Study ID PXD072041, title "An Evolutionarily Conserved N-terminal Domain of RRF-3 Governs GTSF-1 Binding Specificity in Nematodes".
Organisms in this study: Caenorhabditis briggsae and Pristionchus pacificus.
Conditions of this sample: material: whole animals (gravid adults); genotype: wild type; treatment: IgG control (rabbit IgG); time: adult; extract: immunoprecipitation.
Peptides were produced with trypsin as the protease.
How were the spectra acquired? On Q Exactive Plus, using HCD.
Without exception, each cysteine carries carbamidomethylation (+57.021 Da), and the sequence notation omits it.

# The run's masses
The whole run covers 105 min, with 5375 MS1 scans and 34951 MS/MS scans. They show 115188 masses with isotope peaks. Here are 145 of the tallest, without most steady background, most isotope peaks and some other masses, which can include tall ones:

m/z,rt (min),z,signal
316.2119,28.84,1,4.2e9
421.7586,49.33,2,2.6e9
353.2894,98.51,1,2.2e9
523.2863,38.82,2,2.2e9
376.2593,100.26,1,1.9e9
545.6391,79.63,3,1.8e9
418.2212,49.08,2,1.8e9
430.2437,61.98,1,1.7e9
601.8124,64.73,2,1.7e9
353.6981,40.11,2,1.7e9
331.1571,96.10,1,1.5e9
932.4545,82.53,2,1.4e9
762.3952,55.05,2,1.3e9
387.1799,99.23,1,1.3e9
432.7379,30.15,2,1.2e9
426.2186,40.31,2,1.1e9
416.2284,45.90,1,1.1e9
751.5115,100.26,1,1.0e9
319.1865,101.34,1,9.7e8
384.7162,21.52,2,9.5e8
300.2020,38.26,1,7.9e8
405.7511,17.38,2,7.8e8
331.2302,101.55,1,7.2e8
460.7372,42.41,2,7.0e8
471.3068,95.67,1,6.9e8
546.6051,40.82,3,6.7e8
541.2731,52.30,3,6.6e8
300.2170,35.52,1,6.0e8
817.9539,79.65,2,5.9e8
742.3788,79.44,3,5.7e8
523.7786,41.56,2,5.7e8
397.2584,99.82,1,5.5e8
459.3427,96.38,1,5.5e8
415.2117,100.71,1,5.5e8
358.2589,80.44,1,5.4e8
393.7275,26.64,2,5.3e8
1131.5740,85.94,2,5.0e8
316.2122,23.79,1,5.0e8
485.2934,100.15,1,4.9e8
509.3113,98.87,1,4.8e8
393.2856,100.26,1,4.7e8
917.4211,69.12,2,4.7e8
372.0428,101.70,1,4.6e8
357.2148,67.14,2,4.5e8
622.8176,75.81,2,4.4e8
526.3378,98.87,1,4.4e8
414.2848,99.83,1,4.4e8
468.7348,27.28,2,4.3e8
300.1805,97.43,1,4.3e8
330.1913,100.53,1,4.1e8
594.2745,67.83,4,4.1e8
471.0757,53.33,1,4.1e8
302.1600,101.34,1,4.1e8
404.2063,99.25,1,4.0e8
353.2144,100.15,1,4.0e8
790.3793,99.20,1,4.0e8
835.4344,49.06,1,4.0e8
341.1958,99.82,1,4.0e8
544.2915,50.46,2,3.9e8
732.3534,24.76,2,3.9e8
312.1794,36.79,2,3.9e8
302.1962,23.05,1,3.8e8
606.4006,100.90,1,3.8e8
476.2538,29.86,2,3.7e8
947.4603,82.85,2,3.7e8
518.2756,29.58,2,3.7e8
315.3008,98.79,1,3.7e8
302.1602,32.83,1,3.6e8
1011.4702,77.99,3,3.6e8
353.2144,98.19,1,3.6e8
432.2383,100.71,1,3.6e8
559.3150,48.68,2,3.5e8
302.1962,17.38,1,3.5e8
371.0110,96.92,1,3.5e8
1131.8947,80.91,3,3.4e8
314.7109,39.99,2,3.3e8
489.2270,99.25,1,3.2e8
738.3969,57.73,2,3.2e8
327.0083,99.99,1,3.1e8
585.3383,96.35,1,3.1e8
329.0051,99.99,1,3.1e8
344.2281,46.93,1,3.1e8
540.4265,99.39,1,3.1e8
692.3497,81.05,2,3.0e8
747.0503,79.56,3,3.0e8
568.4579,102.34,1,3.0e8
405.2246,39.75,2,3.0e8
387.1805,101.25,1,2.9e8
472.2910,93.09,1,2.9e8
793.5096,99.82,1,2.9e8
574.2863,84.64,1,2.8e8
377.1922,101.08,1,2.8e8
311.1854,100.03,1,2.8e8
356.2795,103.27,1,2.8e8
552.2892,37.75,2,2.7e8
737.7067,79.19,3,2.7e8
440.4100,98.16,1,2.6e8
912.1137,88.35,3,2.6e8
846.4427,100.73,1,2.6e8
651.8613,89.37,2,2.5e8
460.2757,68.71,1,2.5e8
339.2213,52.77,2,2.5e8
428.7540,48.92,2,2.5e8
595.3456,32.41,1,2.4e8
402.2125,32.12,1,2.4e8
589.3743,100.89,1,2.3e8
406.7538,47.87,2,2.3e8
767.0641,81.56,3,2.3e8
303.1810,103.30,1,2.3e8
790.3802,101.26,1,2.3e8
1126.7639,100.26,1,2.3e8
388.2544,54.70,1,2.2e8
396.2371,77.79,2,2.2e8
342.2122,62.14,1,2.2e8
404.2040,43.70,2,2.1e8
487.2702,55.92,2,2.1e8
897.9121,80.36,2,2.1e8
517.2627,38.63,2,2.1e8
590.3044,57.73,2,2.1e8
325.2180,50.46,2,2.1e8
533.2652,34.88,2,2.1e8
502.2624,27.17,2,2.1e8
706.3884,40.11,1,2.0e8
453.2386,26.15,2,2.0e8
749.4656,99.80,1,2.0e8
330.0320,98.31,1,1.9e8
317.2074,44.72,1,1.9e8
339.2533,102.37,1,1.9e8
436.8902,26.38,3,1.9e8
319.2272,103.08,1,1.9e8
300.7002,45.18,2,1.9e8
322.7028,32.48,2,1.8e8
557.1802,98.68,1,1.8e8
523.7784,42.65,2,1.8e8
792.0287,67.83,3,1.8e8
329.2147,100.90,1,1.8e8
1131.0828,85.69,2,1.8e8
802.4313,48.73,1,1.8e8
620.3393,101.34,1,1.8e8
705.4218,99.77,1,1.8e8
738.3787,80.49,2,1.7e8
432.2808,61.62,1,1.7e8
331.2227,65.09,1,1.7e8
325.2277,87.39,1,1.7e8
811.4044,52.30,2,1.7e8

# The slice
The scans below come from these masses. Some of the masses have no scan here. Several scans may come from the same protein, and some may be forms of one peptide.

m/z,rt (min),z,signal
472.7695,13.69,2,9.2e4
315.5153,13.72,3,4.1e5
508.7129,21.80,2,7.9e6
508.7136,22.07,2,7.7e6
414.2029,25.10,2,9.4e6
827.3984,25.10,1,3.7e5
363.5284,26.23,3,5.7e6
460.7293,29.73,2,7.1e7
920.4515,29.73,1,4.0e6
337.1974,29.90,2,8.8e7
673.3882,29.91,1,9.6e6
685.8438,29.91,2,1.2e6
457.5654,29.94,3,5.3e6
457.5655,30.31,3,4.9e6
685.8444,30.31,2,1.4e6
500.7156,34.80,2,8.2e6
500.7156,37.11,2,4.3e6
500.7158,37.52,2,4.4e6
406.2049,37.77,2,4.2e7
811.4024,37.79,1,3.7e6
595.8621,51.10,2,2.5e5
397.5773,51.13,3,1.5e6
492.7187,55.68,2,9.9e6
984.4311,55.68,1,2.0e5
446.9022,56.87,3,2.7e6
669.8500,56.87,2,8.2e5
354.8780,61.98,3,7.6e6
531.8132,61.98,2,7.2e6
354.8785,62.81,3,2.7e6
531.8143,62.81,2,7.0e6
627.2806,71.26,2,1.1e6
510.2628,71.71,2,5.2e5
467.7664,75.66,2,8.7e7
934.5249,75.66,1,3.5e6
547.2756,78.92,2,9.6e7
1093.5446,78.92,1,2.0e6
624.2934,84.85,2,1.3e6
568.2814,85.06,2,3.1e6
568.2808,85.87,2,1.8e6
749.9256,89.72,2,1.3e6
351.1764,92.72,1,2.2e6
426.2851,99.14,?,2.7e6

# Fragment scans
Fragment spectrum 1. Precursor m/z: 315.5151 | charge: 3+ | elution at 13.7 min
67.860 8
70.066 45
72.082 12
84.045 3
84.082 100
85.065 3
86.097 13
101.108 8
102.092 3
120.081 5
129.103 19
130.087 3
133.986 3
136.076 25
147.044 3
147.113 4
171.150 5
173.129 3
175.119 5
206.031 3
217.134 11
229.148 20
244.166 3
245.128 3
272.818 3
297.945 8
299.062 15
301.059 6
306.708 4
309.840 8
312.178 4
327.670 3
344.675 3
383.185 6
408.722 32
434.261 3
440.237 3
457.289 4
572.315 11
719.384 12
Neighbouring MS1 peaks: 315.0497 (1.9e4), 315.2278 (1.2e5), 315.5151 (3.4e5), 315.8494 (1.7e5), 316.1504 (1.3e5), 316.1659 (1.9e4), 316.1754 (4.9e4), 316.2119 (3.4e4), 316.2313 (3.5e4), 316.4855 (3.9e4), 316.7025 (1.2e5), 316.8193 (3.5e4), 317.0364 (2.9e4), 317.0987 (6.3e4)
Labelled peaks:
* 84.082 = imm K-NH3
* 70.066 = imm P
* 408.722 = y7 2+
* 229.148 = y4 2+
* 129.103 = y1-H2O
* 719.384 = y6
* 572.315 = y5
* 309.840 = precursor-NH3 3+
* 101.108 = a1
* 120.081 = imm F
* 457.289 = y4
* 147.113 = y1
* 130.087 = y1-NH3
* 272.818 = y7 3+
* 244.166 = y2
First choice: KPFDGRPK
Probability: 99%
Protein: NADH dehydrogenase [ubiquinone] flavoprotein 1, mitochondrial (L5515_014254, A0AAE9EBM6, Caenorhabditis briggsae)

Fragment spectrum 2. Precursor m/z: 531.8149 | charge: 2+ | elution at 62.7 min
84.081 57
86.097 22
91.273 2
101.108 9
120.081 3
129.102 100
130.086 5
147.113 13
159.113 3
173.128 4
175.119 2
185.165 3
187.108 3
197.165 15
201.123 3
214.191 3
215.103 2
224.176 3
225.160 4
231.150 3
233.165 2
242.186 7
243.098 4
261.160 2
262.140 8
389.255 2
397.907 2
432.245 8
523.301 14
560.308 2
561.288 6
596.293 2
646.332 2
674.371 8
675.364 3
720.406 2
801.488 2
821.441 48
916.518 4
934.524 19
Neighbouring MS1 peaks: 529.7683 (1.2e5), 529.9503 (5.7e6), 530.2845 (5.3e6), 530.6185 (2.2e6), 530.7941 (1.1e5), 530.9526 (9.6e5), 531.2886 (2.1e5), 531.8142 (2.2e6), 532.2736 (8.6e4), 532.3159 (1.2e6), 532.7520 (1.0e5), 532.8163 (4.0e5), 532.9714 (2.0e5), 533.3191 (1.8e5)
Labelled peaks:
* 129.102 = y1-H2O
* 84.081 = imm K-NH3
* 821.441 = y7
* 86.097 = imm L/I
* 934.524 = y8
* 523.301 = precursor-NH3 2+
* 147.113 = y1
* 101.108 = a1
* 674.371 = y6
* 262.140 = y2
* 432.245 = y4
* 242.186 = b2
* 561.288 = y5
* 130.086 = y1-NH3
* 225.160 = b2-NH3
* 916.518 = b8
* 120.081 = imm F
* 224.176 = b2-H2O
* 214.191 = a2
* 389.255 = b3
* 261.160 = int(IF)
* 801.488 = b7
* 233.165 = int(IF-CO)
First choice: KIFLEGLDK
Probability: 99%
Protein: ADP/ATP translocase (WBGene00278440, A0A454Y0P1, Pristionchus pacificus)

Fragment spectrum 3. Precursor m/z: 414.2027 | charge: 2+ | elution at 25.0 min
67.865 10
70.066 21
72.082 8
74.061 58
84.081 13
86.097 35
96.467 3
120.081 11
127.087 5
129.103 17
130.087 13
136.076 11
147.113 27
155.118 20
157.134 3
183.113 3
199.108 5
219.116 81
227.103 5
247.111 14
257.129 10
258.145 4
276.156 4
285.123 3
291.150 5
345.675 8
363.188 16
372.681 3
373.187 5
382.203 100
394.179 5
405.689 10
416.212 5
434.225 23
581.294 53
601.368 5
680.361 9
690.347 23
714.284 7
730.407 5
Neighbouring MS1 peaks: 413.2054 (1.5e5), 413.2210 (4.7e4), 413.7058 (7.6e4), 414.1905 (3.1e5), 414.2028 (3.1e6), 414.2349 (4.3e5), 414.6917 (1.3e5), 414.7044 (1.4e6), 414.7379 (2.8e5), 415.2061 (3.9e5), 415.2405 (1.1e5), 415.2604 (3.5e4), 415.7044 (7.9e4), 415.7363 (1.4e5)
Labelled peaks:
* 382.203 = precursor-CH4SO 2+
* 219.116 = a2
* 581.294 = y5
* 147.113 = y1
* 434.225 = y4
* 129.103 = y1-H2O
* 363.188 = y3
* 247.111 = b2
* 130.087 = y1-NH3
* 84.081 = imm K-NH3
* 120.081 = imm F
* 405.689 = precursor-NH3 2+
* 680.361 = y6
* 72.082 = imm V
* 291.150 = y5 2+
* 416.212 = y4-H2O
* 394.179 = b3
* 276.156 = y2
* 258.145 = y2-H2O
* 183.113 = b2-CH4SO
First choice: M(+15.99)VFASEK
Probability: 99%
Protein: ADP/ATP translocase (WBGene00278440, A0A454Y0P1, Pristionchus pacificus)

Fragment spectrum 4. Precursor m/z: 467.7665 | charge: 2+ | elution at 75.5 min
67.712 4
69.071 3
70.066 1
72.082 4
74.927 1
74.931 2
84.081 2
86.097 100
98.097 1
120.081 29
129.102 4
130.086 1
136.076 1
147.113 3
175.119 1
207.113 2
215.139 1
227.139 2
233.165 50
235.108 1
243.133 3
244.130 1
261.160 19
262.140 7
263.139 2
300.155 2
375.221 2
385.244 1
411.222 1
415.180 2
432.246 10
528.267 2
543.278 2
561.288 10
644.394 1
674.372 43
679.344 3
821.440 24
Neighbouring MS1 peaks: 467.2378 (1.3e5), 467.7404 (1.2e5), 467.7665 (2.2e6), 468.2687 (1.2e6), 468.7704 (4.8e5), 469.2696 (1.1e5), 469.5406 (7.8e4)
Relative to scan 2, this peptide measures about 128.10 Da lighter. The peaks in common include that scan's y1, y2, y4, y5, y6 and y7. Shifted by that mass: scan 2's b3 to 261.160 (b2 here).
Labelled peaks:
* 86.097 = imm L/I
* 233.165 = a2
* 674.372 = y6
* 120.081 = imm F
* 821.440 = y7
* 261.160 = b2
* 561.288 = y5
* 432.246 = y4
* 262.140 = y2
* 129.102 = y1-H2O
* 147.113 = y1
* 243.133 = int(LE)
* 543.278 = y5-H2O
* 300.155 = int(LEG)
* 375.221 = y3
* 415.180 = int(EGLD)
* 84.081 = imm K-NH3
* 130.086 = y1-NH3
* 244.130 = y2-H2O
* 411.222 = y7 2+
* 215.139 = int(LE-CO)
First choice: IFLEGLDK
Probability: 99%
Protein: ADP/ATP translocase (WBGene00278440, A0A454Y0P1, Pristionchus pacificus)

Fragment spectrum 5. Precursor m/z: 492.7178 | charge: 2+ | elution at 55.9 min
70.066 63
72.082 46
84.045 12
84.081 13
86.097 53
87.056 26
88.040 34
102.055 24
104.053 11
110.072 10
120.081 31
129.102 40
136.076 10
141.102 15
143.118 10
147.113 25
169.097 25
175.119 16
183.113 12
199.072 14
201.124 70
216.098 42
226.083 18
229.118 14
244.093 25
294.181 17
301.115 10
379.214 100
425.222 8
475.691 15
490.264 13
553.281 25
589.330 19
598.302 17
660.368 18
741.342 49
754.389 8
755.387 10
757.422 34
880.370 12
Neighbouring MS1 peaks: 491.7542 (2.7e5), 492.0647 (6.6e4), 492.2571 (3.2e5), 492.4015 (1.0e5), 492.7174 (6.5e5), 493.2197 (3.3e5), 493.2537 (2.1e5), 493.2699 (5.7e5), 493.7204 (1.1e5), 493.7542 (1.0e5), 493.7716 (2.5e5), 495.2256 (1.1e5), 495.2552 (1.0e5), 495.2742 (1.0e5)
Labelled peaks:
* 741.342 = y7
* 216.098 = a2
* 129.102 = y1-H2O
* 120.081 = imm F
* 87.056 = a1
* 147.113 = y1
* 553.281 = y5
* 244.093 = b2
* 102.055 = imm E
* 226.083 = b2-H2O
* 294.181 = y2
* 84.081 = imm K-NH3
* 84.045 = imm E-H2O
* 104.053 = imm M
* 301.115 = b3
* 425.222 = y3
First choice: NEGMGAMFK
Probability: 99%
Protein: ADP/ATP translocase (WBGene00278440, A0A454Y0P1, Pristionchus pacificus)

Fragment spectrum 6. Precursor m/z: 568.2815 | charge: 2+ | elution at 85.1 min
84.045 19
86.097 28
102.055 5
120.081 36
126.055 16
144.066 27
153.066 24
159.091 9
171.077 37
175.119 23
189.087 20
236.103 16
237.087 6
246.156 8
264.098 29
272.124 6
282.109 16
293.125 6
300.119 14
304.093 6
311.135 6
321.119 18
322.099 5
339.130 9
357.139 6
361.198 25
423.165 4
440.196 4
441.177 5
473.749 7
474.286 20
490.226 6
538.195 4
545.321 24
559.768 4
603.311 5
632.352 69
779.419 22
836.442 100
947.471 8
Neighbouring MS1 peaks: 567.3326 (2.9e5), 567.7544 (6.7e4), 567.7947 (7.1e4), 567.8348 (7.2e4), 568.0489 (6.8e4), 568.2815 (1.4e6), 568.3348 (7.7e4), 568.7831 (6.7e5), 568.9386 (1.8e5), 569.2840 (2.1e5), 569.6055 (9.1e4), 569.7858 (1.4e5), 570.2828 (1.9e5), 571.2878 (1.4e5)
Labelled peaks:
* 836.442 = y7
* 632.352 = y5
* 120.081 = imm F
* 86.097 = imm L/I
* 144.066 = a1
* 361.198 = y2
* 545.321 = y4
* 175.119 = y1
* 779.419 = y6
* 474.286 = y3
* 84.045 = imm E-H2O
* 282.109 = b2-H2O
* 300.119 = b2
* 339.130 = b3-H2O
* 159.091 = imm W
* 947.471 = y8-NH3
* 473.749 = y8-H2O 2+
* 357.139 = b3
* 272.124 = a2
* 102.055 = imm E
* 559.768 = precursor-NH3 2+
First choice: (+42.01)-EQGFSALWR
Probability: 85%
Protein: ADP/ATP translocase (WBGene00278440, A0A454Y0P1, Pristionchus pacificus)

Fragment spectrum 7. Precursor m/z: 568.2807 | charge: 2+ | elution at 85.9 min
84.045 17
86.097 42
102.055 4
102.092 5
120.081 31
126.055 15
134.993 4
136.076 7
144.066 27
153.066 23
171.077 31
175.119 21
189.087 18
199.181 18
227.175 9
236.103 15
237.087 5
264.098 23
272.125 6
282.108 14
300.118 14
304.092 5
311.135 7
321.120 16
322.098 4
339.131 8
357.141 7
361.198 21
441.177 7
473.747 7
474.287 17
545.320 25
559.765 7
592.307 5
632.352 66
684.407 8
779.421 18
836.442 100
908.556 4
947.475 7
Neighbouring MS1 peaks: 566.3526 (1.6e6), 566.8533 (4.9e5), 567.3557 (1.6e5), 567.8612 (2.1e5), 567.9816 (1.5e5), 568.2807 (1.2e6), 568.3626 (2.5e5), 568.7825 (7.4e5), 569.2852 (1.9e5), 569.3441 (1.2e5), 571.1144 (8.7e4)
Same precursor as scan 6. Recurring here: that scan's b3, y1, y2, y3, y4, y5, y6 and y7.
Labelled peaks:
* 836.442 = y7
* 632.352 = y5
* 86.097 = imm L/I
* 120.081 = imm F
* 144.066 = a1
* 545.320 = y4
* 175.119 = y1
* 361.198 = y2
* 779.421 = y6
* 474.287 = y3
* 84.045 = imm E-H2O
* 300.118 = b2
* 282.108 = b2-H2O
* 339.131 = b3-H2O
* 947.475 = y8-NH3
* 357.141 = b3
* 473.747 = y8-H2O 2+
* 559.765 = precursor-NH3 2+
* 272.125 = a2
* 102.055 = imm E
First choice: (+42.01)-EQGFSALWR
Probability: 85%
Protein: ADP/ATP translocase (WBGene00278440, A0A454Y0P1, Pristionchus pacificus)

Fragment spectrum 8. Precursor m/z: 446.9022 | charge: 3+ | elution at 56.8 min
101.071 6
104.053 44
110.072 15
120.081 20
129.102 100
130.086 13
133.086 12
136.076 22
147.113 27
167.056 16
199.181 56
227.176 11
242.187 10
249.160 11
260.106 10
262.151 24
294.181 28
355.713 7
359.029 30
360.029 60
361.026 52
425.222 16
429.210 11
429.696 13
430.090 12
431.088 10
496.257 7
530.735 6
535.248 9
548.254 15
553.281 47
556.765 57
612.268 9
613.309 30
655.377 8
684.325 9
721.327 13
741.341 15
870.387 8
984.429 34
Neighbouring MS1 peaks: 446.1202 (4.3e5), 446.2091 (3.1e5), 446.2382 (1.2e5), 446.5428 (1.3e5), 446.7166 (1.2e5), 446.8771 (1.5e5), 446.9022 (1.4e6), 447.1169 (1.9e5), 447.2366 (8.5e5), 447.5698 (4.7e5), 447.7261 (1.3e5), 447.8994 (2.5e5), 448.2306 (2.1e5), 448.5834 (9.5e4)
Against scan 5, the neutral mass is about 354.26 Da heavier. The peaks in common include scan 5's y1, y2, y3, y5 and y7. Moved by the same mass: scan 5's b3 to 655.377 (b6 here).
Labelled peaks:
* 129.102 = y1-H2O
* 556.765 = y10 2+
* 199.181 = a2
* 553.281 = y5
* 104.053 = imm M
* 984.429 = y9
* 613.309 = y11 2+
* 294.181 = y2
* 147.113 = y1
* 120.081 = imm F
* 425.222 = y3
* 548.254 = y10-NH3 2+
* 741.341 = y7
* 130.086 = y1-NH3
* 429.210 = int(KNEG)
* 227.176 = b2
* 260.106 = int(MGA)
* 242.187 = int(IK)
* 684.325 = y6
* 655.377 = b6
* 870.387 = y8
* 496.257 = y4
First choice: IIKNEGMGAMFK
Probability: 99%
Protein: ADP/ATP translocase (WBGene00278440, A0A454Y0P1, Pristionchus pacificus)

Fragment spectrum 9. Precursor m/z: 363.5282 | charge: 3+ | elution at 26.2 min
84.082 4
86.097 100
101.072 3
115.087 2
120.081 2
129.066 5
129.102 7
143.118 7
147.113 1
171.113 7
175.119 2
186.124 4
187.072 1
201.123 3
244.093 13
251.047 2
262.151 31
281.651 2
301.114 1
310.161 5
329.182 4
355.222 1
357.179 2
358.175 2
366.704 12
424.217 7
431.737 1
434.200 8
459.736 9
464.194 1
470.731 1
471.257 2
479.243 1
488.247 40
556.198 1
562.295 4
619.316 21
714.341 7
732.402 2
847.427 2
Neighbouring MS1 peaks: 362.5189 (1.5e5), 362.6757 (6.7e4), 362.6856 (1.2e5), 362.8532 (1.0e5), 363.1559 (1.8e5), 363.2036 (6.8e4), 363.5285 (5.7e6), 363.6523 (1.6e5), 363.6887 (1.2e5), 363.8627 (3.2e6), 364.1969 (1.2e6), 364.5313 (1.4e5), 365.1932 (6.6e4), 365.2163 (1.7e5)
Labelled peaks:
* 86.097 = imm L/I
* 488.247 = y10 2+
* 262.151 = y2
* 619.316 = y6
* 244.093 = int(GAD)
* 366.704 = y7 2+
* 459.736 = y9 2+
* 434.200 = y4
* 171.113 = b2
* 424.217 = y8 2+
* 143.118 = a2
* 129.066 = int(GA)
* 310.161 = y6 2+
* 329.182 = a4
* 562.295 = y5
* 84.082 = imm K-NH3
* 186.124 = int(GK)
* 101.072 = int(GA-CO)
* 847.427 = y8
* 175.119 = y1
* 732.402 = y7
* 357.179 = b4
* 358.175 = int(GKGD)
* 281.651 = y5 2+
* 479.243 = y10-H2O 2+
* 187.072 = int(AD)
First choice: LGADIGKGDSR
Probability: 99%
Protein: ADP/ATP translocase (WBGene00278440, A0A454Y0P1, Pristionchus pacificus)

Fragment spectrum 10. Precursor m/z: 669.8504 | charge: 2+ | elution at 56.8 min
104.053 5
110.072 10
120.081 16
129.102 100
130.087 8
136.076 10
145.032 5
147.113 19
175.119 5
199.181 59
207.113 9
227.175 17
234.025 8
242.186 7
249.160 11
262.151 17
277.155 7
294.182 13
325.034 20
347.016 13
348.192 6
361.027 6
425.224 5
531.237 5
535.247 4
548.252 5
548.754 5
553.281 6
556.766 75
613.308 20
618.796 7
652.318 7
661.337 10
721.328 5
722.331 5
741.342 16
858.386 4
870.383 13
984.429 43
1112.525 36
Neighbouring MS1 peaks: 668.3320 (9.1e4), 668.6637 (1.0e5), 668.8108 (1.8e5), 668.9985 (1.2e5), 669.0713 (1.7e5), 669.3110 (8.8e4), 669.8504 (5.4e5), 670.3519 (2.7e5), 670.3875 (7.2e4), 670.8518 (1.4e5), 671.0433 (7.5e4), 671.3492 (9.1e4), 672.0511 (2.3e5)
Same neutral mass as scan 8, in a different charge state and at about the same time. Recurring here: that scan's y2, y3, y5, y7, y8, y9, y10 2+ and y11 2+.
Labelled peaks:
* 129.102 = y1-H2O
* 556.766 = y10 2+
* 199.181 = a2
* 984.429 = y9
* 1112.525 = y10
* 613.308 = y11 2+
* 147.113 = y1
* 227.175 = b2
* 120.081 = imm F
* 741.342 = y7
* 294.182 = y2
* 870.383 = y8
* 661.337 = precursor-NH3 2+
* 130.087 = y1-NH3
* 277.155 = y2-NH3
* 242.186 = int(IK)
* 553.281 = y5
* 548.754 = y10-NH3 2+ 13C
* 425.224 = y3
* 548.252 = y10-NH3 2+
* 104.053 = imm M
First choice: IIKNEGMGAMFK
Probability: 99%
Protein: ADP/ATP translocase (WBGene00278440, A0A454Y0P1, Pristionchus pacificus)

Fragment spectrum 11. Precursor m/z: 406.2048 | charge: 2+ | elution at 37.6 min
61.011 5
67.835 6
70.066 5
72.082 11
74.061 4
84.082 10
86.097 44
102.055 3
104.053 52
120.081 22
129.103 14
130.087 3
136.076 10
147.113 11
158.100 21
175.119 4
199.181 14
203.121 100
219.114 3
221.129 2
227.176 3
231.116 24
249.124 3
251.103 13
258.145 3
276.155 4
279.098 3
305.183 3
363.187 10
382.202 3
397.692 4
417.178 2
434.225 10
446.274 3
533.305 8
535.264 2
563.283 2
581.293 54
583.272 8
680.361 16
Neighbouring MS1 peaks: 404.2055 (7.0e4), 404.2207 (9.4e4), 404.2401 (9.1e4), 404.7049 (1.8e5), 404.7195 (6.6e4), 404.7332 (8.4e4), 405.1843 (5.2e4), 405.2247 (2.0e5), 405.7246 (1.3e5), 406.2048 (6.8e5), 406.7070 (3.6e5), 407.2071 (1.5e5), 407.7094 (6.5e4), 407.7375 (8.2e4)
Against scan 3, the neutral mass is about 16.00 Da lighter. Recurring here: scan 3's y1, y2, y3, y4, y5 and y6. Shifted by that mass: that scan's b2 to 231.116.
Labelled peaks:
* 203.121 = a2
* 581.293 = y5
* 104.053 = imm M
* 231.116 = b2
* 120.081 = imm F
* 680.361 = y6
* 129.103 = y1-H2O
* 72.082 = imm V
* 147.113 = y1
* 434.225 = y4
* 363.187 = y3
* 84.082 = imm K-NH3
* 276.155 = y2
* 397.692 = precursor-NH3 2+
* 130.087 = y1-NH3
* 258.145 = y2-H2O
* 219.114 = int(FA)
* 102.055 = imm E
* 563.283 = y5-H2O
First choice: MVFASEK
Probability: 99%
Protein: ADP/ATP translocase (WBGene00278440, A0A454Y0P1, Pristionchus pacificus)

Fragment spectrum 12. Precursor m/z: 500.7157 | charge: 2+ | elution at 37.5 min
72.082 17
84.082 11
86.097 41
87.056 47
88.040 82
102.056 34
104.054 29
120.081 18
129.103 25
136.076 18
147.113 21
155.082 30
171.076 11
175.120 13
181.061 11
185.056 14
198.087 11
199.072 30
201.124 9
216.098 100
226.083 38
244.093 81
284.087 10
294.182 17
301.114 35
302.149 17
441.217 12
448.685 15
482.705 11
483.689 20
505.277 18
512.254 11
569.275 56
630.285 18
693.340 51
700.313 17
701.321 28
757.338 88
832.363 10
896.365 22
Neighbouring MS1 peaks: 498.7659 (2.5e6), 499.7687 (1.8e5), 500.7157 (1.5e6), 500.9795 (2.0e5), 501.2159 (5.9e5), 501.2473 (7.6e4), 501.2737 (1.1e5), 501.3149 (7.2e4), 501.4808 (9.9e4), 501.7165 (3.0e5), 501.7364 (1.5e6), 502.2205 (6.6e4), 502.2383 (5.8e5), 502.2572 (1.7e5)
Compared with scan 5, this peptide measures about 16.00 Da heavier. Recurring here: that scan's b2, b3, y1 and y2. Shifted by that mass: scan 5's y3 to 441.217, y5 to 569.275, y7 to 757.338.
Labelled peaks:
* 216.098 = a2
* 757.338 = y7
* 244.093 = b2
* 569.275 = y5
* 693.340 = y7-CH4SO
* 87.056 = a1
* 226.083 = b2-H2O
* 301.114 = b3
* 102.056 = imm E
* 104.054 = imm M
* 129.103 = y1-H2O
* 147.113 = y1
* 120.081 = imm F
* 505.277 = y5-CH4SO
* 294.182 = y2
* 700.313 = y6
* 441.217 = y3
* 512.254 = y4
* 84.082 = imm K-NH3
* 284.087 = b3-NH3
First choice: NEGMGAM(+15.99)FK
Probability: 99%
Protein: ADP/ATP translocase (WBGene00278440, A0A454Y0P1, Pristionchus pacificus)

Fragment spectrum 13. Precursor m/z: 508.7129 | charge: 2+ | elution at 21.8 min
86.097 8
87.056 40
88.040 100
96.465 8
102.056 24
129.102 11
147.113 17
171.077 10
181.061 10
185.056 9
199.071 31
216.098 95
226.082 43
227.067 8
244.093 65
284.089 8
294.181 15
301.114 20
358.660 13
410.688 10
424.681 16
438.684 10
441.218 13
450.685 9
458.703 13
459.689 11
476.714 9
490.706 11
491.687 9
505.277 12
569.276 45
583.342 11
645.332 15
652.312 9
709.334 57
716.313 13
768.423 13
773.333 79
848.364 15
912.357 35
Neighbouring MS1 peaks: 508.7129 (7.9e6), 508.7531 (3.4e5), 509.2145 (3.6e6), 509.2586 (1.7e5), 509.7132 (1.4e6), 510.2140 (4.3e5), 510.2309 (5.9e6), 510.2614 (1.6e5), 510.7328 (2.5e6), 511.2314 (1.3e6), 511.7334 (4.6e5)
Relative to scan 12, the neutral mass is about 15.99 Da heavier. The peaks in common include scan 12's b2, b3, y1, y2, y3 and y5. Shifted by that mass: that scan's y6 to 716.313, y7 to 773.333.
Labelled peaks:
* 216.098 = a2
* 773.333 = y7
* 244.093 = b2
* 709.334 = y7-CH4SO
* 569.276 = y5
* 226.082 = b2-H2O
* 87.056 = a1
* 102.056 = imm E
* 301.114 = b3
* 147.113 = y1
* 294.181 = y2
* 358.660 = y6 2+
* 441.218 = y3
* 716.313 = y6
* 505.277 = y5-CH4SO
* 129.102 = y1-H2O
* 476.714 = precursor-CH4SO 2+
* 652.312 = y6-CH4SO
* 284.089 = b3-NH3
* 227.067 = b2-NH3
First choice: NEGM(+15.99)GAM(+15.99)FK
Probability: 99%
Protein: ADP/ATP translocase (WBGene00278440, A0A454Y0P1, Pristionchus pacificus)

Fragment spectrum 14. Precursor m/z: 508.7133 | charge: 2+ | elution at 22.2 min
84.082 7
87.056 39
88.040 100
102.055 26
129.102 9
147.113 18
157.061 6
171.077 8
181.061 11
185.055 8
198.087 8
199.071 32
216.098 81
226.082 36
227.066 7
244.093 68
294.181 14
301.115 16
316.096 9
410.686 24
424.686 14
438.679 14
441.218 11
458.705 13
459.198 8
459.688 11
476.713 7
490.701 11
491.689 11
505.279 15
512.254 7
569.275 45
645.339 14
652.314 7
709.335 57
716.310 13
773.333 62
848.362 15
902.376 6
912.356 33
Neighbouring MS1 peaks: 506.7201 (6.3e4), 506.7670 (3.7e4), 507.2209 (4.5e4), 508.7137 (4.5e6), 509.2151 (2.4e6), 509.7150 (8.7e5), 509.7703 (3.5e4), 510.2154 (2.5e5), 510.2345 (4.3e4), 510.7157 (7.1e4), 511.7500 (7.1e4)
Same precursor as scan 13 and at about the same time. The peaks in common include that scan's b2, b3, y1, y2, y3, y5, y6 and y7.
Labelled peaks:
* 216.098 = a2
* 244.093 = b2
* 773.333 = y7
* 709.335 = y7-CH4SO
* 569.275 = y5
* 87.056 = a1
* 226.082 = b2-H2O
* 102.055 = imm E
* 147.113 = y1
* 301.115 = b3
* 505.279 = y5-CH4SO
* 294.181 = y2
* 716.310 = y6
* 441.218 = y3
* 129.102 = y1-H2O
* 652.314 = y6-CH4SO
* 512.254 = y4
* 476.713 = precursor-CH4SO 2+
* 227.066 = b2-NH3
* 84.082 = imm K-NH3
* 902.376 = y8
First choice: NEGM(+15.99)GAM(+15.99)FK
Probability: 99%
Protein: ADP/ATP translocase (WBGene00278440, A0A454Y0P1, Pristionchus pacificus)

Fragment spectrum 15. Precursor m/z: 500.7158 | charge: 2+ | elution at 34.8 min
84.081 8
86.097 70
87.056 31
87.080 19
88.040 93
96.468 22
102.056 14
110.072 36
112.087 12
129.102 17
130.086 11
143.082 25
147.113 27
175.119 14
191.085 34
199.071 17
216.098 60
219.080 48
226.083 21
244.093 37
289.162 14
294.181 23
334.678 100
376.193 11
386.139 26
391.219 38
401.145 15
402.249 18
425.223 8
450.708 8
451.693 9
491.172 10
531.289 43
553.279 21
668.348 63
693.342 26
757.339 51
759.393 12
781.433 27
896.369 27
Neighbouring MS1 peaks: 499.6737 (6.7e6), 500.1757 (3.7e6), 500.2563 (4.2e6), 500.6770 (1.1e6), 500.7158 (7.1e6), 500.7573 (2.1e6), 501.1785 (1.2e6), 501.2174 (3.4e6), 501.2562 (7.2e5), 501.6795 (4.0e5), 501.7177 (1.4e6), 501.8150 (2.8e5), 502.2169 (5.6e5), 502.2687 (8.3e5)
Same precursor as scan 12, but 3 min earlier. A modification may sit on another residue here, which would move the fragments between the two sites. Recurring here: that scan's b2, y1, y2 and y7.
Labelled peaks:
* 216.098 = a2
* 757.339 = y7
* 244.093 = b2
* 87.056 = a1
* 147.113 = y1
* 693.342 = y7-CH4SO
* 294.181 = y2
* 226.083 = b2-H2O
* 553.279 = y5
* 129.102 = y1-H2O
* 102.056 = imm E
* 130.086 = y1-NH3
* 84.081 = imm K-NH3
* 425.223 = y3
First choice: NEGM(+15.99)GAMFK
Probability: 99%
Protein: ADP/ATP translocase (WBGene00278440, A0A454Y0P1, Pristionchus pacificus)

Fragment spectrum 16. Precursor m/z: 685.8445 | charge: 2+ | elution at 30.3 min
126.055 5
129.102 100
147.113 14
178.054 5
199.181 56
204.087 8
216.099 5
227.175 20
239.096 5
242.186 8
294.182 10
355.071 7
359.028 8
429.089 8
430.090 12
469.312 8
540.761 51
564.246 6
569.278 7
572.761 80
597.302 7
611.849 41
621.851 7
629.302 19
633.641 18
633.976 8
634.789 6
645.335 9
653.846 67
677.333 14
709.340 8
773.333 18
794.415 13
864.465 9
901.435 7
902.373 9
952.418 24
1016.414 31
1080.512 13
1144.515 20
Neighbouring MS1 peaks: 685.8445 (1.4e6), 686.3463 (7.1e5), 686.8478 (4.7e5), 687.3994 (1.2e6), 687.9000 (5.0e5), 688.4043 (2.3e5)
Compared with scan 10, the neutral mass is about 31.99 Da heavier. Shared peaks include that scan's b2, y1 and y2. Moved by the same mass, divided by the ion's charge: scan 10's y7 to 773.333, y8 to 902.373, y9 to 1016.414, y10 to 1144.515, y10 2+ to 572.761.
Labelled peaks:
* 129.102 = y1-H2O
* 572.761 = y10 2+
* 653.846 = precursor-CH4SO 2+
* 199.181 = a2
* 540.761 = y10-CH4SO 2+
* 1016.414 = y9
* 952.418 = y9-CH4SO
* 227.175 = b2
* 1144.515 = y10
* 629.302 = y11 2+
* 773.333 = y7
* 147.113 = y1
* 677.333 = precursor-NH3 2+
* 1080.512 = y10-CH4SO
* 294.182 = y2
* 902.373 = y8
* 469.312 = b4
* 242.186 = int(IK)
* 597.302 = y11-CH4SO 2+
* 569.278 = y5
* 564.246 = y10-NH3 2+
First choice: IIKNEGM(+15.99)GAM(+15.99)FK
Probability: 99%
Protein: ADP/ATP translocase (WBGene00278440, A0A454Y0P1, Pristionchus pacificus)

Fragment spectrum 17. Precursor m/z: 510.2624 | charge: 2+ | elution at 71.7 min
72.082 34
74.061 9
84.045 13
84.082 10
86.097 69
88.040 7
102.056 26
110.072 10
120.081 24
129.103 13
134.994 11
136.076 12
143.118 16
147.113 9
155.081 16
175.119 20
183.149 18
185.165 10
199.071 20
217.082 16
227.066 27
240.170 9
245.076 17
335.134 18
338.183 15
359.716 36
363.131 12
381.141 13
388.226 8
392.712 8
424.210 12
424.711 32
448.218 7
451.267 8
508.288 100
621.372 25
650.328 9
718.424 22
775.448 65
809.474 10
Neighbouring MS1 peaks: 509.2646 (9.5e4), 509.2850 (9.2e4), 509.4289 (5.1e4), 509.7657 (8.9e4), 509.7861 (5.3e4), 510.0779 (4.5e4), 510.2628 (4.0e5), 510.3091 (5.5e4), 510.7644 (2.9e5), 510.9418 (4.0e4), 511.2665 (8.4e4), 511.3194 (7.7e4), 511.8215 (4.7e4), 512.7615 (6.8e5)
Labelled peaks:
* 508.288 = y4
* 86.097 = imm L/I
* 775.448 = y7
* 359.716 = y6 2+
* 227.066 = b2-H2O
* 102.056 = a1
* 621.372 = y5
* 718.424 = y6
* 175.119 = y1
* 245.076 = b2
* 155.081 = int(GP)
* 217.082 = a2
* 338.183 = y2
* 381.141 = b4-H2O
* 136.076 = imm Y
* 388.226 = y7 2+
* 451.267 = y3
* 88.040 = imm D
First choice: (+42.01)-SDGPIGLYR
Probability: 80%
Protein: ADP/ATP translocase (WBGene00278440, A0A454Y0P1, Pristionchus pacificus), if the peptide is right

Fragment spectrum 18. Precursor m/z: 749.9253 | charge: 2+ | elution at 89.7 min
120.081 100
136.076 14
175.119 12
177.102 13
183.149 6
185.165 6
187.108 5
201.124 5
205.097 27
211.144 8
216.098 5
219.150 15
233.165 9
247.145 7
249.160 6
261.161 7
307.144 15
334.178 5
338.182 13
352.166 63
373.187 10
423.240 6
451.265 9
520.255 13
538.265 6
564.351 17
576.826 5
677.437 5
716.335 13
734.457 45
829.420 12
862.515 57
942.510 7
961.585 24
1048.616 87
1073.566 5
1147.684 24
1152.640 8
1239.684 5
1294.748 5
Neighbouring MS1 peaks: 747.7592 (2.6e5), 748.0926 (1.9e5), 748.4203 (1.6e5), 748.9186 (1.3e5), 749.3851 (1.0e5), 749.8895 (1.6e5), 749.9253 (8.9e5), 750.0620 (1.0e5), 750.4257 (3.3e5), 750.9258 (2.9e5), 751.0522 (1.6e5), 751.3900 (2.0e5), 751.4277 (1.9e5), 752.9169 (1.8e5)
Labelled peaks:
* 120.081 = imm F
* 1048.616 = y9
* 352.166 = b3
* 862.515 = y7
* 734.457 = y6
* 205.097 = b2
* 1147.684 = y10
* 961.585 = y8
* 564.351 = y4
* 219.150 = int(FV-CO)
* 136.076 = imm Y
* 177.102 = a2
* 338.182 = y2
* 520.255 = b5-H2O
* 175.119 = y1
* 451.265 = y3
* 247.145 = int(FV)
* 538.265 = b5
* 187.108 = int(VS)
* 677.437 = y5
* 1294.748 = y11
* 334.178 = int(FVS)
First choice: GFFVSVQGIIIYR
Probability: 99%
Protein: ADP/ATP translocase (WBGene00278440, A0A454Y0P1, Pristionchus pacificus)

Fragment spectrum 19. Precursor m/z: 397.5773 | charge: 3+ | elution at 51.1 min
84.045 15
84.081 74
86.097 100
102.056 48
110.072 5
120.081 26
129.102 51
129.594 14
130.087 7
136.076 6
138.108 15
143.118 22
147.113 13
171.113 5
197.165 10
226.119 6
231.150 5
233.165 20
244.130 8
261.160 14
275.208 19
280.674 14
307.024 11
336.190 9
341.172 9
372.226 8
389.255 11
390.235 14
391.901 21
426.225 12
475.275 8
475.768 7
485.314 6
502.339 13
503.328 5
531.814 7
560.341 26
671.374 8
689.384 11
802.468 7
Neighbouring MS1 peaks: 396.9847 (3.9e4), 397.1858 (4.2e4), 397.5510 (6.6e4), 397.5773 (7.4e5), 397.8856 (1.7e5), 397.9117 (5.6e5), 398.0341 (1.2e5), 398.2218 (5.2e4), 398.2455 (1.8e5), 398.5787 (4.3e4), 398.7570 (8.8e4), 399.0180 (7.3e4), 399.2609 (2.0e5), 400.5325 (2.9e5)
Compared with scan 2, this peptide measures about 128.09 Da heavier. The peaks in common include scan 2's b3 and y1. Moved by the same mass: scan 2's y2 to 390.235 (y3 here), y4 to 560.341 (y5 here), y5 to 689.384 (y6 here), y6 to 802.468 (y7 here).
Labelled peaks:
* 86.097 = imm L/I
* 84.081 = imm K-NH3
* 129.102 = y1-H2O
* 102.056 = imm E
* 120.081 = imm F
* 560.341 = y5
* 143.118 = int(GL-CO)
* 391.901 = precursor-NH3 3+
* 233.165 = int(IF-CO)
* 275.208 = y2
* 84.045 = imm E-H2O
* 138.108 = y2 2+
* 280.674 = y5 2+
* 129.594 = y2-NH3 2+
* 390.235 = y3
* 261.160 = int(IF)
* 502.339 = b4
* 147.113 = y1
* 389.255 = b3
* 689.384 = y6
* 336.190 = b6-NH3 2+
* 244.130 = int(DK)
* 475.275 = y8 2+
* 372.226 = b3-NH3
* 671.374 = b6-NH3
* 802.468 = y7
* 130.087 = y1-NH3
* 531.814 = y9 2+
* 485.314 = b4-NH3
* 171.113 = int(GL)
First choice: KIFLEGLDKK
Probability: 99%
Protein: ADP/ATP translocase (WBGene00278440, A0A454Y0P1, Pristionchus pacificus)

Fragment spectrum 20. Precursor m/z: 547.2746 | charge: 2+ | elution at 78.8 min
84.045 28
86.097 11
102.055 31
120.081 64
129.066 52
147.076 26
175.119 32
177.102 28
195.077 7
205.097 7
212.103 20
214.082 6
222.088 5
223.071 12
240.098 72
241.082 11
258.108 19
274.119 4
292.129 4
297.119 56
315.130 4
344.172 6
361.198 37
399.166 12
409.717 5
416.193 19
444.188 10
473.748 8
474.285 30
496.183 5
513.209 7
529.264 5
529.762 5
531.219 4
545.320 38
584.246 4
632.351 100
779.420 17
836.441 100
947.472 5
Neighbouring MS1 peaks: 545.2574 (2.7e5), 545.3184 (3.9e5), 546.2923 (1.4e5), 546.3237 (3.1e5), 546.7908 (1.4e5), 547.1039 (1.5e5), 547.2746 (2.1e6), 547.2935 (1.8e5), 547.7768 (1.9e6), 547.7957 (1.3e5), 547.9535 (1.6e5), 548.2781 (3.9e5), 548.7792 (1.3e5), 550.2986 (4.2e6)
Relative to scan 7, this peptide measures about 42.01 Da lighter. Recurring here: scan 7's y1, y2, y3, y4, y5, y6 and y7. Shifted by that mass: that scan's b2 to 258.108, b3 to 315.130.
Labelled peaks:
* 836.441 = y7
* 632.351 = y5
* 240.098 = b2-H2O
* 120.081 = imm F
* 297.119 = b3-H2O
* 545.320 = y4
* 361.198 = y2
* 175.119 = y1
* 102.055 = a1
* 474.285 = y3
* 177.102 = int(GF-CO)
* 84.045 = imm E-H2O
* 258.108 = b2
* 779.420 = y6
* 241.082 = b2-NH3
* 86.097 = imm L/I
* 444.188 = b4-H2O
* 473.748 = y8-H2O 2+
* 205.097 = int(GF)
* 344.172 = y2-NH3
* 409.717 = y7-H2O 2+
* 947.472 = y8-NH3
* 274.119 = int(GFS-H2O)
* 531.219 = b5-H2O
* 292.129 = int(GFS)
* 315.130 = b3
First choice: EQGFSALWR
Probability: 99%
Protein: ADP/ATP translocase (WBGene00278440, A0A454Y0P1, Pristionchus pacificus)

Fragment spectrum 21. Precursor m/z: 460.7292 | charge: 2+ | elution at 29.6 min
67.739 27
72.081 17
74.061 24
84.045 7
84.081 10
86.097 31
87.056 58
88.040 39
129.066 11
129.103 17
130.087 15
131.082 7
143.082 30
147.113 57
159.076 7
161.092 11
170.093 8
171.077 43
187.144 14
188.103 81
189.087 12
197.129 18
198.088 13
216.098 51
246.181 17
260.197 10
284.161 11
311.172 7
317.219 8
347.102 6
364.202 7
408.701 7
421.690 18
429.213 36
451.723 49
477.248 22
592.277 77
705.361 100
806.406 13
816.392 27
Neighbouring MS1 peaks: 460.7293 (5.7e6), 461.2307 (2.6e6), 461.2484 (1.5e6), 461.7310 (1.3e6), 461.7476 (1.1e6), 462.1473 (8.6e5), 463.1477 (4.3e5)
Labelled peaks:
* 705.361 = y6
* 188.103 = a2
* 592.277 = y5
* 87.056 = a1
* 147.113 = y1
* 216.098 = b2
* 451.723 = precursor-H2O 2+
* 88.040 = imm D
* 86.097 = imm L/I
* 74.061 = imm T
* 477.248 = y4
* 129.103 = y1-H2O
* 72.081 = imm V
* 246.181 = y2
* 130.087 = y1-NH3
* 198.088 = b2-H2O
* 806.406 = y7
* 84.081 = imm K-NH3
* 317.219 = y3
* 311.172 = b3-H2O
* 347.102 = int(DCA)
First choice: NTLDCAVK
Probability: 99%
Protein: ADP/ATP translocase (WBGene00278440, A0A454Y0P1, Pristionchus pacificus)

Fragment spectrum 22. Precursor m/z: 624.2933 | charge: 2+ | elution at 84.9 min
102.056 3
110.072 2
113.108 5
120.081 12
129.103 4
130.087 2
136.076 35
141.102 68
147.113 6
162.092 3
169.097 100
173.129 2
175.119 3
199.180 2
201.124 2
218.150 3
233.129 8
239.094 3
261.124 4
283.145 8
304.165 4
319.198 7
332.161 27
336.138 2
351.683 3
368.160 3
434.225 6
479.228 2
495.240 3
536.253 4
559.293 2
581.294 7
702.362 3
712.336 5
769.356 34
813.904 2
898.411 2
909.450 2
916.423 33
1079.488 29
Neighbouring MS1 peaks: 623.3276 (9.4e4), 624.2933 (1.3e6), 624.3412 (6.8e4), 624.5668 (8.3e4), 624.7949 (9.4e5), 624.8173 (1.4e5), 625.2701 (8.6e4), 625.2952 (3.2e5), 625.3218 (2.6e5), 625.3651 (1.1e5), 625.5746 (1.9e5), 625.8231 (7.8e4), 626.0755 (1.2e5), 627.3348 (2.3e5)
Labelled peaks:
* 169.097 = b2
* 141.102 = a2
* 136.076 = imm Y
* 769.356 = y7
* 916.423 = y8
* 1079.488 = y9
* 332.161 = b3
* 120.081 = imm F
* 319.198 = y3
* 581.294 = y5
* 434.225 = y4
* 147.113 = y1
* 712.336 = y6
* 129.103 = y1-H2O
* 536.253 = b5
* 304.165 = a3
* 218.150 = y2
* 368.160 = int(YFG)
* 130.087 = y1-NH3
* 201.124 = y2-NH3
* 479.228 = b4
* 898.411 = y8-H2O
* 336.138 = int(FGM)
First choice: (+26.02)-AAYFGMFDTAK
Probability: 85%
Protein: ADP/ATP translocase (WBGene00278440, A0A454Y0P1, Pristionchus pacificus)

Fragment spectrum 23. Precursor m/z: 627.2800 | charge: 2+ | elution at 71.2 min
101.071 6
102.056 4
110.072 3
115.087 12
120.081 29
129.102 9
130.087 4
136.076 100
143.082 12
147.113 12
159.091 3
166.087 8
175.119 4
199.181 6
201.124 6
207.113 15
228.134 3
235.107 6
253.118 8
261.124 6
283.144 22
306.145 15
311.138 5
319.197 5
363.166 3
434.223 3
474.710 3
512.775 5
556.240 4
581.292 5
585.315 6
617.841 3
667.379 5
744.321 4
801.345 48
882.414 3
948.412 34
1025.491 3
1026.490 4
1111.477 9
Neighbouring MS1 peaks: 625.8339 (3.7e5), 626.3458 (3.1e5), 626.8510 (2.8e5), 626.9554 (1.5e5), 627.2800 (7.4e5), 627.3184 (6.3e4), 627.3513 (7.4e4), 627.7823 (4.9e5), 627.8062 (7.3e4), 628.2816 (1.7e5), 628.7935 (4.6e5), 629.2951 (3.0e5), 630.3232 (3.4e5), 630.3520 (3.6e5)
Against scan 22, this peptide measures about 5.97 Da heavier. Recurring here: scan 22's y1, y3, y4 and y5.
Labelled peaks:
* 136.076 = imm Y
* 801.345 = y7
* 948.412 = y8
* 120.081 = imm F
* 283.144 = int(YF-CO)
* 207.113 = int(AY-CO)
* 306.145 = b3
* 143.082 = b2
* 115.087 = a2
* 147.113 = y1
* 129.102 = y1-H2O
* 1111.477 = y9
* 201.124 = y2-NH3
* 235.107 = int(AY)
* 311.138 = int(YF)
* 319.197 = y3
* 581.292 = y5
* 130.087 = y1-NH3
* 556.240 = y9 2+
* 744.321 = y6
* 434.223 = y4
* 474.710 = y8 2+
First choice: AAYFGM(+31.99)FDTAK
Probability: 90%
Protein: ADP/ATP translocase (WBGene00278440, A0A454Y0P1, Pristionchus pacificus)

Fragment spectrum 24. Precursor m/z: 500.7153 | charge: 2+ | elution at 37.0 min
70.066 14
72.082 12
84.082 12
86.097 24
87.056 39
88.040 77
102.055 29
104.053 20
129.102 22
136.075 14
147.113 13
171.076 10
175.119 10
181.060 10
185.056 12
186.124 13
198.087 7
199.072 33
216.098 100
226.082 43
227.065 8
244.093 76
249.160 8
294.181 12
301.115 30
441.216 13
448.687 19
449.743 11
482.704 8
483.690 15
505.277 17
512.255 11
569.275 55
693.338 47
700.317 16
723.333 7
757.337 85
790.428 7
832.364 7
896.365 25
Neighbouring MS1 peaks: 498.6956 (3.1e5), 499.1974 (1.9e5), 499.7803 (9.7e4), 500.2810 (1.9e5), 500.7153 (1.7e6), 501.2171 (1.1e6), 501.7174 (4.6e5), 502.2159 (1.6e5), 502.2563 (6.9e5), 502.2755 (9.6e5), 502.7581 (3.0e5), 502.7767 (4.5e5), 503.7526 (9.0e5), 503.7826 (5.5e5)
Same precursor as scan 12 and at about the same time. Recurring here: that scan's b3, y1, y2, y3, y4, y5, y6 and y7.
Labelled peaks:
* 216.098 = a2
* 757.337 = y7
* 244.093 = b2
* 569.275 = y5
* 693.338 = y7-CH4SO
* 226.082 = b2-H2O
* 87.056 = a1
* 301.115 = b3
* 102.055 = imm E
* 129.102 = y1-H2O
* 104.053 = imm M
* 505.277 = y5-CH4SO
* 700.317 = y6
* 441.216 = y3
* 147.113 = y1
* 294.181 = y2
* 84.082 = imm K-NH3
* 512.255 = y4
* 227.065 = b2-NH3
First choice: NEGMGAM(+15.99)FK
Probability: 99%
Protein: ADP/ATP translocase (WBGene00278440, A0A454Y0P1, Pristionchus pacificus)

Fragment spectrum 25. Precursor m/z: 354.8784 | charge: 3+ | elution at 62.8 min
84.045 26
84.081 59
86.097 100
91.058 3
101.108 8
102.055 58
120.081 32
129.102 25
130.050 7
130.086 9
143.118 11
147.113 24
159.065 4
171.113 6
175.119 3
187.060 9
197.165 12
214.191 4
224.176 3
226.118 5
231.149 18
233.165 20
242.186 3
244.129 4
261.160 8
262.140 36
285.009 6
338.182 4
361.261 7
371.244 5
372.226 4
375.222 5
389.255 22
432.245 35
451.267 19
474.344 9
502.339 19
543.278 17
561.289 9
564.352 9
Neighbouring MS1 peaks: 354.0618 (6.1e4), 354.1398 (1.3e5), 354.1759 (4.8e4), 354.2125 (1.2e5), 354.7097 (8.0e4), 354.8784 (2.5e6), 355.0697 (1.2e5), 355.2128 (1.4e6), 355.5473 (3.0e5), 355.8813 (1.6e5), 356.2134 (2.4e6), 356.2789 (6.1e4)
Same neutral mass as scan 2, at another charge and at about the same time. Recurring here: scan 2's b2, b3, y1, y2, y4 and y5.
Labelled peaks:
* 86.097 = imm L/I
* 84.081 = imm K-NH3
* 102.055 = imm E
* 262.140 = y2
* 432.245 = y4
* 120.081 = imm F
* 84.045 = imm E-H2O
* 129.102 = y1-H2O
* 147.113 = y1
* 389.255 = b3
* 233.165 = int(IF-CO)
* 502.339 = b4
* 543.278 = y5-H2O
* 143.118 = int(GL-CO)
* 561.289 = y5
* 474.344 = a4
* 130.086 = y1-NH3
* 261.160 = int(IF)
* 101.108 = a1
* 361.261 = a3
* 171.113 = int(GL)
* 371.244 = b3-H2O
* 375.222 = y3
* 244.129 = y2-H2O
* 372.226 = b3-NH3
* 214.191 = a2
* 242.186 = b2
* 224.176 = b2-H2O
First choice: KIFLEGLDK
Probability: 99%
Protein: ADP/ATP translocase (WBGene00278440, A0A454Y0P1, Pristionchus pacificus)

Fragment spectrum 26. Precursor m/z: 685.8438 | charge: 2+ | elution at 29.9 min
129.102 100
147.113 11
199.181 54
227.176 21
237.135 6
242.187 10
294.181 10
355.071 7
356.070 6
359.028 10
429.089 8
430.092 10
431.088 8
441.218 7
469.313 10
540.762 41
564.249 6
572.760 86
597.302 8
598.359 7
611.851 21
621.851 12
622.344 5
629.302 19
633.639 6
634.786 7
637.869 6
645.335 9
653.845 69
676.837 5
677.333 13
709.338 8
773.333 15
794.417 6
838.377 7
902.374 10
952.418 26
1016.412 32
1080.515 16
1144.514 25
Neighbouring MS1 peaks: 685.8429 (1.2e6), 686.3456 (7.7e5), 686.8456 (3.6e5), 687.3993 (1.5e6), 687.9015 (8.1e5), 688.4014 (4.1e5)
Same precursor as scan 16 and at about the same time. Shared peaks include that scan's y1, y2, y7, y8, y9, y10, y10 2+ and y11 2+.
Labelled peaks:
* 129.102 = y1-H2O
* 572.760 = y10 2+
* 653.845 = precursor-CH4SO 2+
* 199.181 = a2
* 540.762 = y10-CH4SO 2+
* 1016.412 = y9
* 952.418 = y9-CH4SO
* 1144.514 = y10
* 227.176 = b2
* 629.302 = y11 2+
* 1080.515 = y10-CH4SO
* 773.333 = y7
* 677.333 = precursor-NH3 2+
* 147.113 = y1
* 294.181 = y2
* 902.374 = y8
* 242.187 = int(IK)
* 469.313 = b4
* 709.338 = y7-CH4SO
* 597.302 = y11-CH4SO 2+
* 838.377 = y8-CH4SO
* 598.359 = b5
* 441.218 = y3
* 564.249 = y10-NH3 2+
* 676.837 = precursor-H2O 2+
First choice: IIKNEGM(+15.99)GAM(+15.99)FK
Probability: 99%
Protein: ADP/ATP translocase (WBGene00278440, A0A454Y0P1, Pristionchus pacificus)

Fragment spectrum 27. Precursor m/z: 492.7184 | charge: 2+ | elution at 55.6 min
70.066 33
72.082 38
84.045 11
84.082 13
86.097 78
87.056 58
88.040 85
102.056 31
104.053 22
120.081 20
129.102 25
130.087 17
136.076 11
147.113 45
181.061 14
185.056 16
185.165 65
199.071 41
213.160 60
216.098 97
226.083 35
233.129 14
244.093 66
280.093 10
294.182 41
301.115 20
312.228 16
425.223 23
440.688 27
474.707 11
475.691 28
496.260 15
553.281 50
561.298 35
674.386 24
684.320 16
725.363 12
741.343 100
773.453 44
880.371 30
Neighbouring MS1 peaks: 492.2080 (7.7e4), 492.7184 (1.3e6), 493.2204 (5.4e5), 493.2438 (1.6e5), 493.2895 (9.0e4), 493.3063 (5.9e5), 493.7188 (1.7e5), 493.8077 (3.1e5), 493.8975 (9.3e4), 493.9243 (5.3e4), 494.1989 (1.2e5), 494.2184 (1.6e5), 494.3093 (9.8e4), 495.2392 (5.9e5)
The same precursor as scan 5 and at about the same time. Recurring here: that scan's b2, b3, y1, y2, y3, y5 and y7.
Labelled peaks:
* 741.343 = y7
* 216.098 = a2
* 244.093 = b2
* 87.056 = a1
* 553.281 = y5
* 147.113 = y1
* 294.182 = y2
* 226.083 = b2-H2O
* 102.056 = imm E
* 129.102 = y1-H2O
* 425.223 = y3
* 104.053 = imm M
* 301.115 = b3
* 120.081 = imm F
* 130.087 = y1-NH3
* 684.320 = y6
* 496.260 = y4
* 84.082 = imm K-NH3
* 84.045 = imm E-H2O
First choice: NEGMGAMFK
Probability: 99%
Protein: ADP/ATP translocase (WBGene00278440, A0A454Y0P1, Pristionchus pacificus)

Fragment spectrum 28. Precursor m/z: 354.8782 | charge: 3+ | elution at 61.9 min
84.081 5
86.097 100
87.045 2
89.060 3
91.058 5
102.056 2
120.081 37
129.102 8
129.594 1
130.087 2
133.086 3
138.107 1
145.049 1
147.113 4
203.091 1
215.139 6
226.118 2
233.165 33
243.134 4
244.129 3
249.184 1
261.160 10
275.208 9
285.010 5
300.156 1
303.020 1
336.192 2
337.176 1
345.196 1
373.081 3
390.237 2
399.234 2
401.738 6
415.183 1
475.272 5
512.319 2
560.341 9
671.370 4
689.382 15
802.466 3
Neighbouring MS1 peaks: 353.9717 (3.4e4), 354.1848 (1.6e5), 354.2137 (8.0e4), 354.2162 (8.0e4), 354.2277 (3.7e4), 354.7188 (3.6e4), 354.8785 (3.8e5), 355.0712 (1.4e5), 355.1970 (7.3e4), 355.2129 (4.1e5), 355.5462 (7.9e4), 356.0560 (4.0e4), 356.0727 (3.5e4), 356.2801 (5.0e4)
Compared with scan 4, the neutral mass is about 128.09 Da heavier. Shared peaks include scan 4's b2 and y1. Moved by the same mass, divided by the ion's charge: that scan's y2 to 390.237 (y3 here), y4 to 560.341 (y5 here), y5 to 689.382 (y6 here), y6 to 802.466 (y7 here), y7 2+ to 475.272 (y8 2+ here).
Labelled peaks:
* 86.097 = imm L/I
* 120.081 = imm F
* 233.165 = a2
* 689.382 = y6
* 261.160 = b2
* 275.208 = y2
* 560.341 = y5
* 129.102 = y1-H2O
* 215.139 = int(LE-CO)
* 401.738 = y7 2+
* 475.272 = y8 2+
* 84.081 = imm K-NH3
* 243.134 = int(LE)
* 671.370 = y6-H2O
* 147.113 = y1
* 802.466 = y7
* 244.129 = int(DK)
* 102.056 = imm E
* 390.237 = y3
* 336.192 = y6-H2O 2+
* 130.087 = y1-NH3
* 138.107 = y2 2+
* 129.594 = y2-NH3 2+
* 415.183 = int(EGLD)
* 300.156 = int(LEG)
* 345.196 = y6 2+
First choice: IFLEGLDKK
Probability: 99%
Protein: ADP/ATP translocase (WBGene00278440, A0A454Y0P1, Pristionchus pacificus)

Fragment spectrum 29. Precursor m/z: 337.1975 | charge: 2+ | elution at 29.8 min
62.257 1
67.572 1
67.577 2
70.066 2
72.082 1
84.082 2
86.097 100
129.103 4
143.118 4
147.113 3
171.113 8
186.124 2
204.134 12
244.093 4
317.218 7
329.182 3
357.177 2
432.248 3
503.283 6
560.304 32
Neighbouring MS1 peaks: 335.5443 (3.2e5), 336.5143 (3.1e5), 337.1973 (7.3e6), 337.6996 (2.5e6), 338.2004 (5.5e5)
Against scan 9, this peptide measures about 415.18 Da lighter. Recurring here: scan 9's b2 and b4. Shifted by that mass: scan 9's y5 to 147.113 (y1 here), y6 to 204.134 (y2 here), y7 to 317.218 (y3 here), y8 to 432.248 (y4 here).
Labelled peaks:
* 86.097 = imm L/I
* 560.304 = y6
* 204.134 = y2
* 171.113 = b2
* 317.218 = y3
* 503.283 = y5
* 244.093 = int(GAD)
* 143.118 = a2
* 129.103 = y1-H2O
* 147.113 = y1
* 329.182 = a4
* 432.248 = y4
* 357.177 = b4
* 84.082 = imm K-NH3
* 186.124 = y2-H2O
First choice: LGADIGK
Probability: 98%
Protein: ADP/ATP translocase (WBGene00278440, A0A454Y0P1, Pristionchus pacificus)

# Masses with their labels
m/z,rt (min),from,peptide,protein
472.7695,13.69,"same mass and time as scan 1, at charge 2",KPFDGRPK,"NADH dehydrogenase [ubiquinone] flavoprotein 1, mitochondrial (A0AAE9EBM6)"
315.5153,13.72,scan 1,KPFDGRPK,"NADH dehydrogenase [ubiquinone] flavoprotein 1, mitochondrial (A0AAE9EBM6)"
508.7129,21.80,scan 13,NEGM(+15.99)GAM(+15.99)FK,ADP/ATP translocase (A0A454Y0P1)
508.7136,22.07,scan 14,NEGM(+15.99)GAM(+15.99)FK,ADP/ATP translocase (A0A454Y0P1)
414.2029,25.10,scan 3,M(+15.99)VFASEK,ADP/ATP translocase (A0A454Y0P1)
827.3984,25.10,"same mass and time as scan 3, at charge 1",M(+15.99)VFASEK,ADP/ATP translocase (A0A454Y0P1)
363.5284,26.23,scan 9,LGADIGKGDSR,ADP/ATP translocase (A0A454Y0P1)
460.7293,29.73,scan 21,NTLDCAVK,ADP/ATP translocase (A0A454Y0P1)
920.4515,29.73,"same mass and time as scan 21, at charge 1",NTLDCAVK,ADP/ATP translocase (A0A454Y0P1)
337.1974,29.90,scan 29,LGADIGK,ADP/ATP translocase (A0A454Y0P1)
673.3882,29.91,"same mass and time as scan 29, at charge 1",LGADIGK,ADP/ATP translocase (A0A454Y0P1)
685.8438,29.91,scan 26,IIKNEGM(+15.99)GAM(+15.99)FK,ADP/ATP translocase (A0A454Y0P1)
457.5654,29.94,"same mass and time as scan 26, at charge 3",IIKNEGM(+15.99)GAM(+15.99)FK,ADP/ATP translocase (A0A454Y0P1)
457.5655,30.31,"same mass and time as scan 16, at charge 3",IIKNEGM(+15.99)GAM(+15.99)FK,ADP/ATP translocase (A0A454Y0P1)
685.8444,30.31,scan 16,IIKNEGM(+15.99)GAM(+15.99)FK,ADP/ATP translocase (A0A454Y0P1)
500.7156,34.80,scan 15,NEGM(+15.99)GAMFK,ADP/ATP translocase (A0A454Y0P1)
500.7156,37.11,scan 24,NEGMGAM(+15.99)FK,ADP/ATP translocase (A0A454Y0P1)
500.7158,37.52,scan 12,NEGMGAM(+15.99)FK,ADP/ATP translocase (A0A454Y0P1)
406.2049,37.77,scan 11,MVFASEK,ADP/ATP translocase (A0A454Y0P1)
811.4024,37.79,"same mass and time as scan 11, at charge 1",MVFASEK,ADP/ATP translocase (A0A454Y0P1)
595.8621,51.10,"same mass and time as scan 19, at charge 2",KIFLEGLDKK,ADP/ATP translocase (A0A454Y0P1)
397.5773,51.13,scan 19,KIFLEGLDKK,ADP/ATP translocase (A0A454Y0P1)
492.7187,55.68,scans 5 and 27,NEGMGAMFK,ADP/ATP translocase (A0A454Y0P1)
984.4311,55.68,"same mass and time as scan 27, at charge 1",NEGMGAMFK,ADP/ATP translocase (A0A454Y0P1)
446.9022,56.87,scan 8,IIKNEGMGAMFK,ADP/ATP translocase (A0A454Y0P1)
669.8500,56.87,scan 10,IIKNEGMGAMFK,ADP/ATP translocase (A0A454Y0P1)
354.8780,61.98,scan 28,IFLEGLDKK,ADP/ATP translocase (A0A454Y0P1)
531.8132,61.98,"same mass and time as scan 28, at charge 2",IFLEGLDKK,ADP/ATP translocase (A0A454Y0P1)
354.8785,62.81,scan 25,KIFLEGLDK,ADP/ATP translocase (A0A454Y0P1)
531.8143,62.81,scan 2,KIFLEGLDK,ADP/ATP translocase (A0A454Y0P1)
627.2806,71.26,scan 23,AAYFGM(+31.99)FDTAK,ADP/ATP translocase (A0A454Y0P1)
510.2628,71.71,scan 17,(+42.01)-SDGPIGLYR (uncertain),"ADP/ATP translocase (A0A454Y0P1), if the peptide is right"
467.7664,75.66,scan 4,IFLEGLDK,ADP/ATP translocase (A0A454Y0P1)
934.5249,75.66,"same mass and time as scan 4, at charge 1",IFLEGLDK,ADP/ATP translocase (A0A454Y0P1)
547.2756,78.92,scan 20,EQGFSALWR,ADP/ATP translocase (A0A454Y0P1)
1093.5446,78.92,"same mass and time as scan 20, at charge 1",EQGFSALWR,ADP/ATP translocase (A0A454Y0P1)
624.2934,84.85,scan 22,(+26.02)-AAYFGMFDTAK,ADP/ATP translocase (A0A454Y0P1)
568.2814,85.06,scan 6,(+42.01)-EQGFSALWR,ADP/ATP translocase (A0A454Y0P1)
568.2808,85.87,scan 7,(+42.01)-EQGFSALWR,ADP/ATP translocase (A0A454Y0P1)
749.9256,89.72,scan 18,GFFVSVQGIIIYR,ADP/ATP translocase (A0A454Y0P1)
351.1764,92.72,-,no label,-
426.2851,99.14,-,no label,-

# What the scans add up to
- Scans 2, 3, 4, 5, 6, 7, 8, 9, 10, 11, 12, 13, 14, 15, 16, 18, 19, 20, 21, 22, 23, 24, 25, 26, 27, 28 and 29: 13 peptides of ADP/ATP translocase (WBGene00278440, A0A454Y0P1, Pristionchus pacificus). These scans cover residues 69-77, 102-111, 146-156, 180-210 and 255-274 of its 300 residues. Scan 17 may belong here too.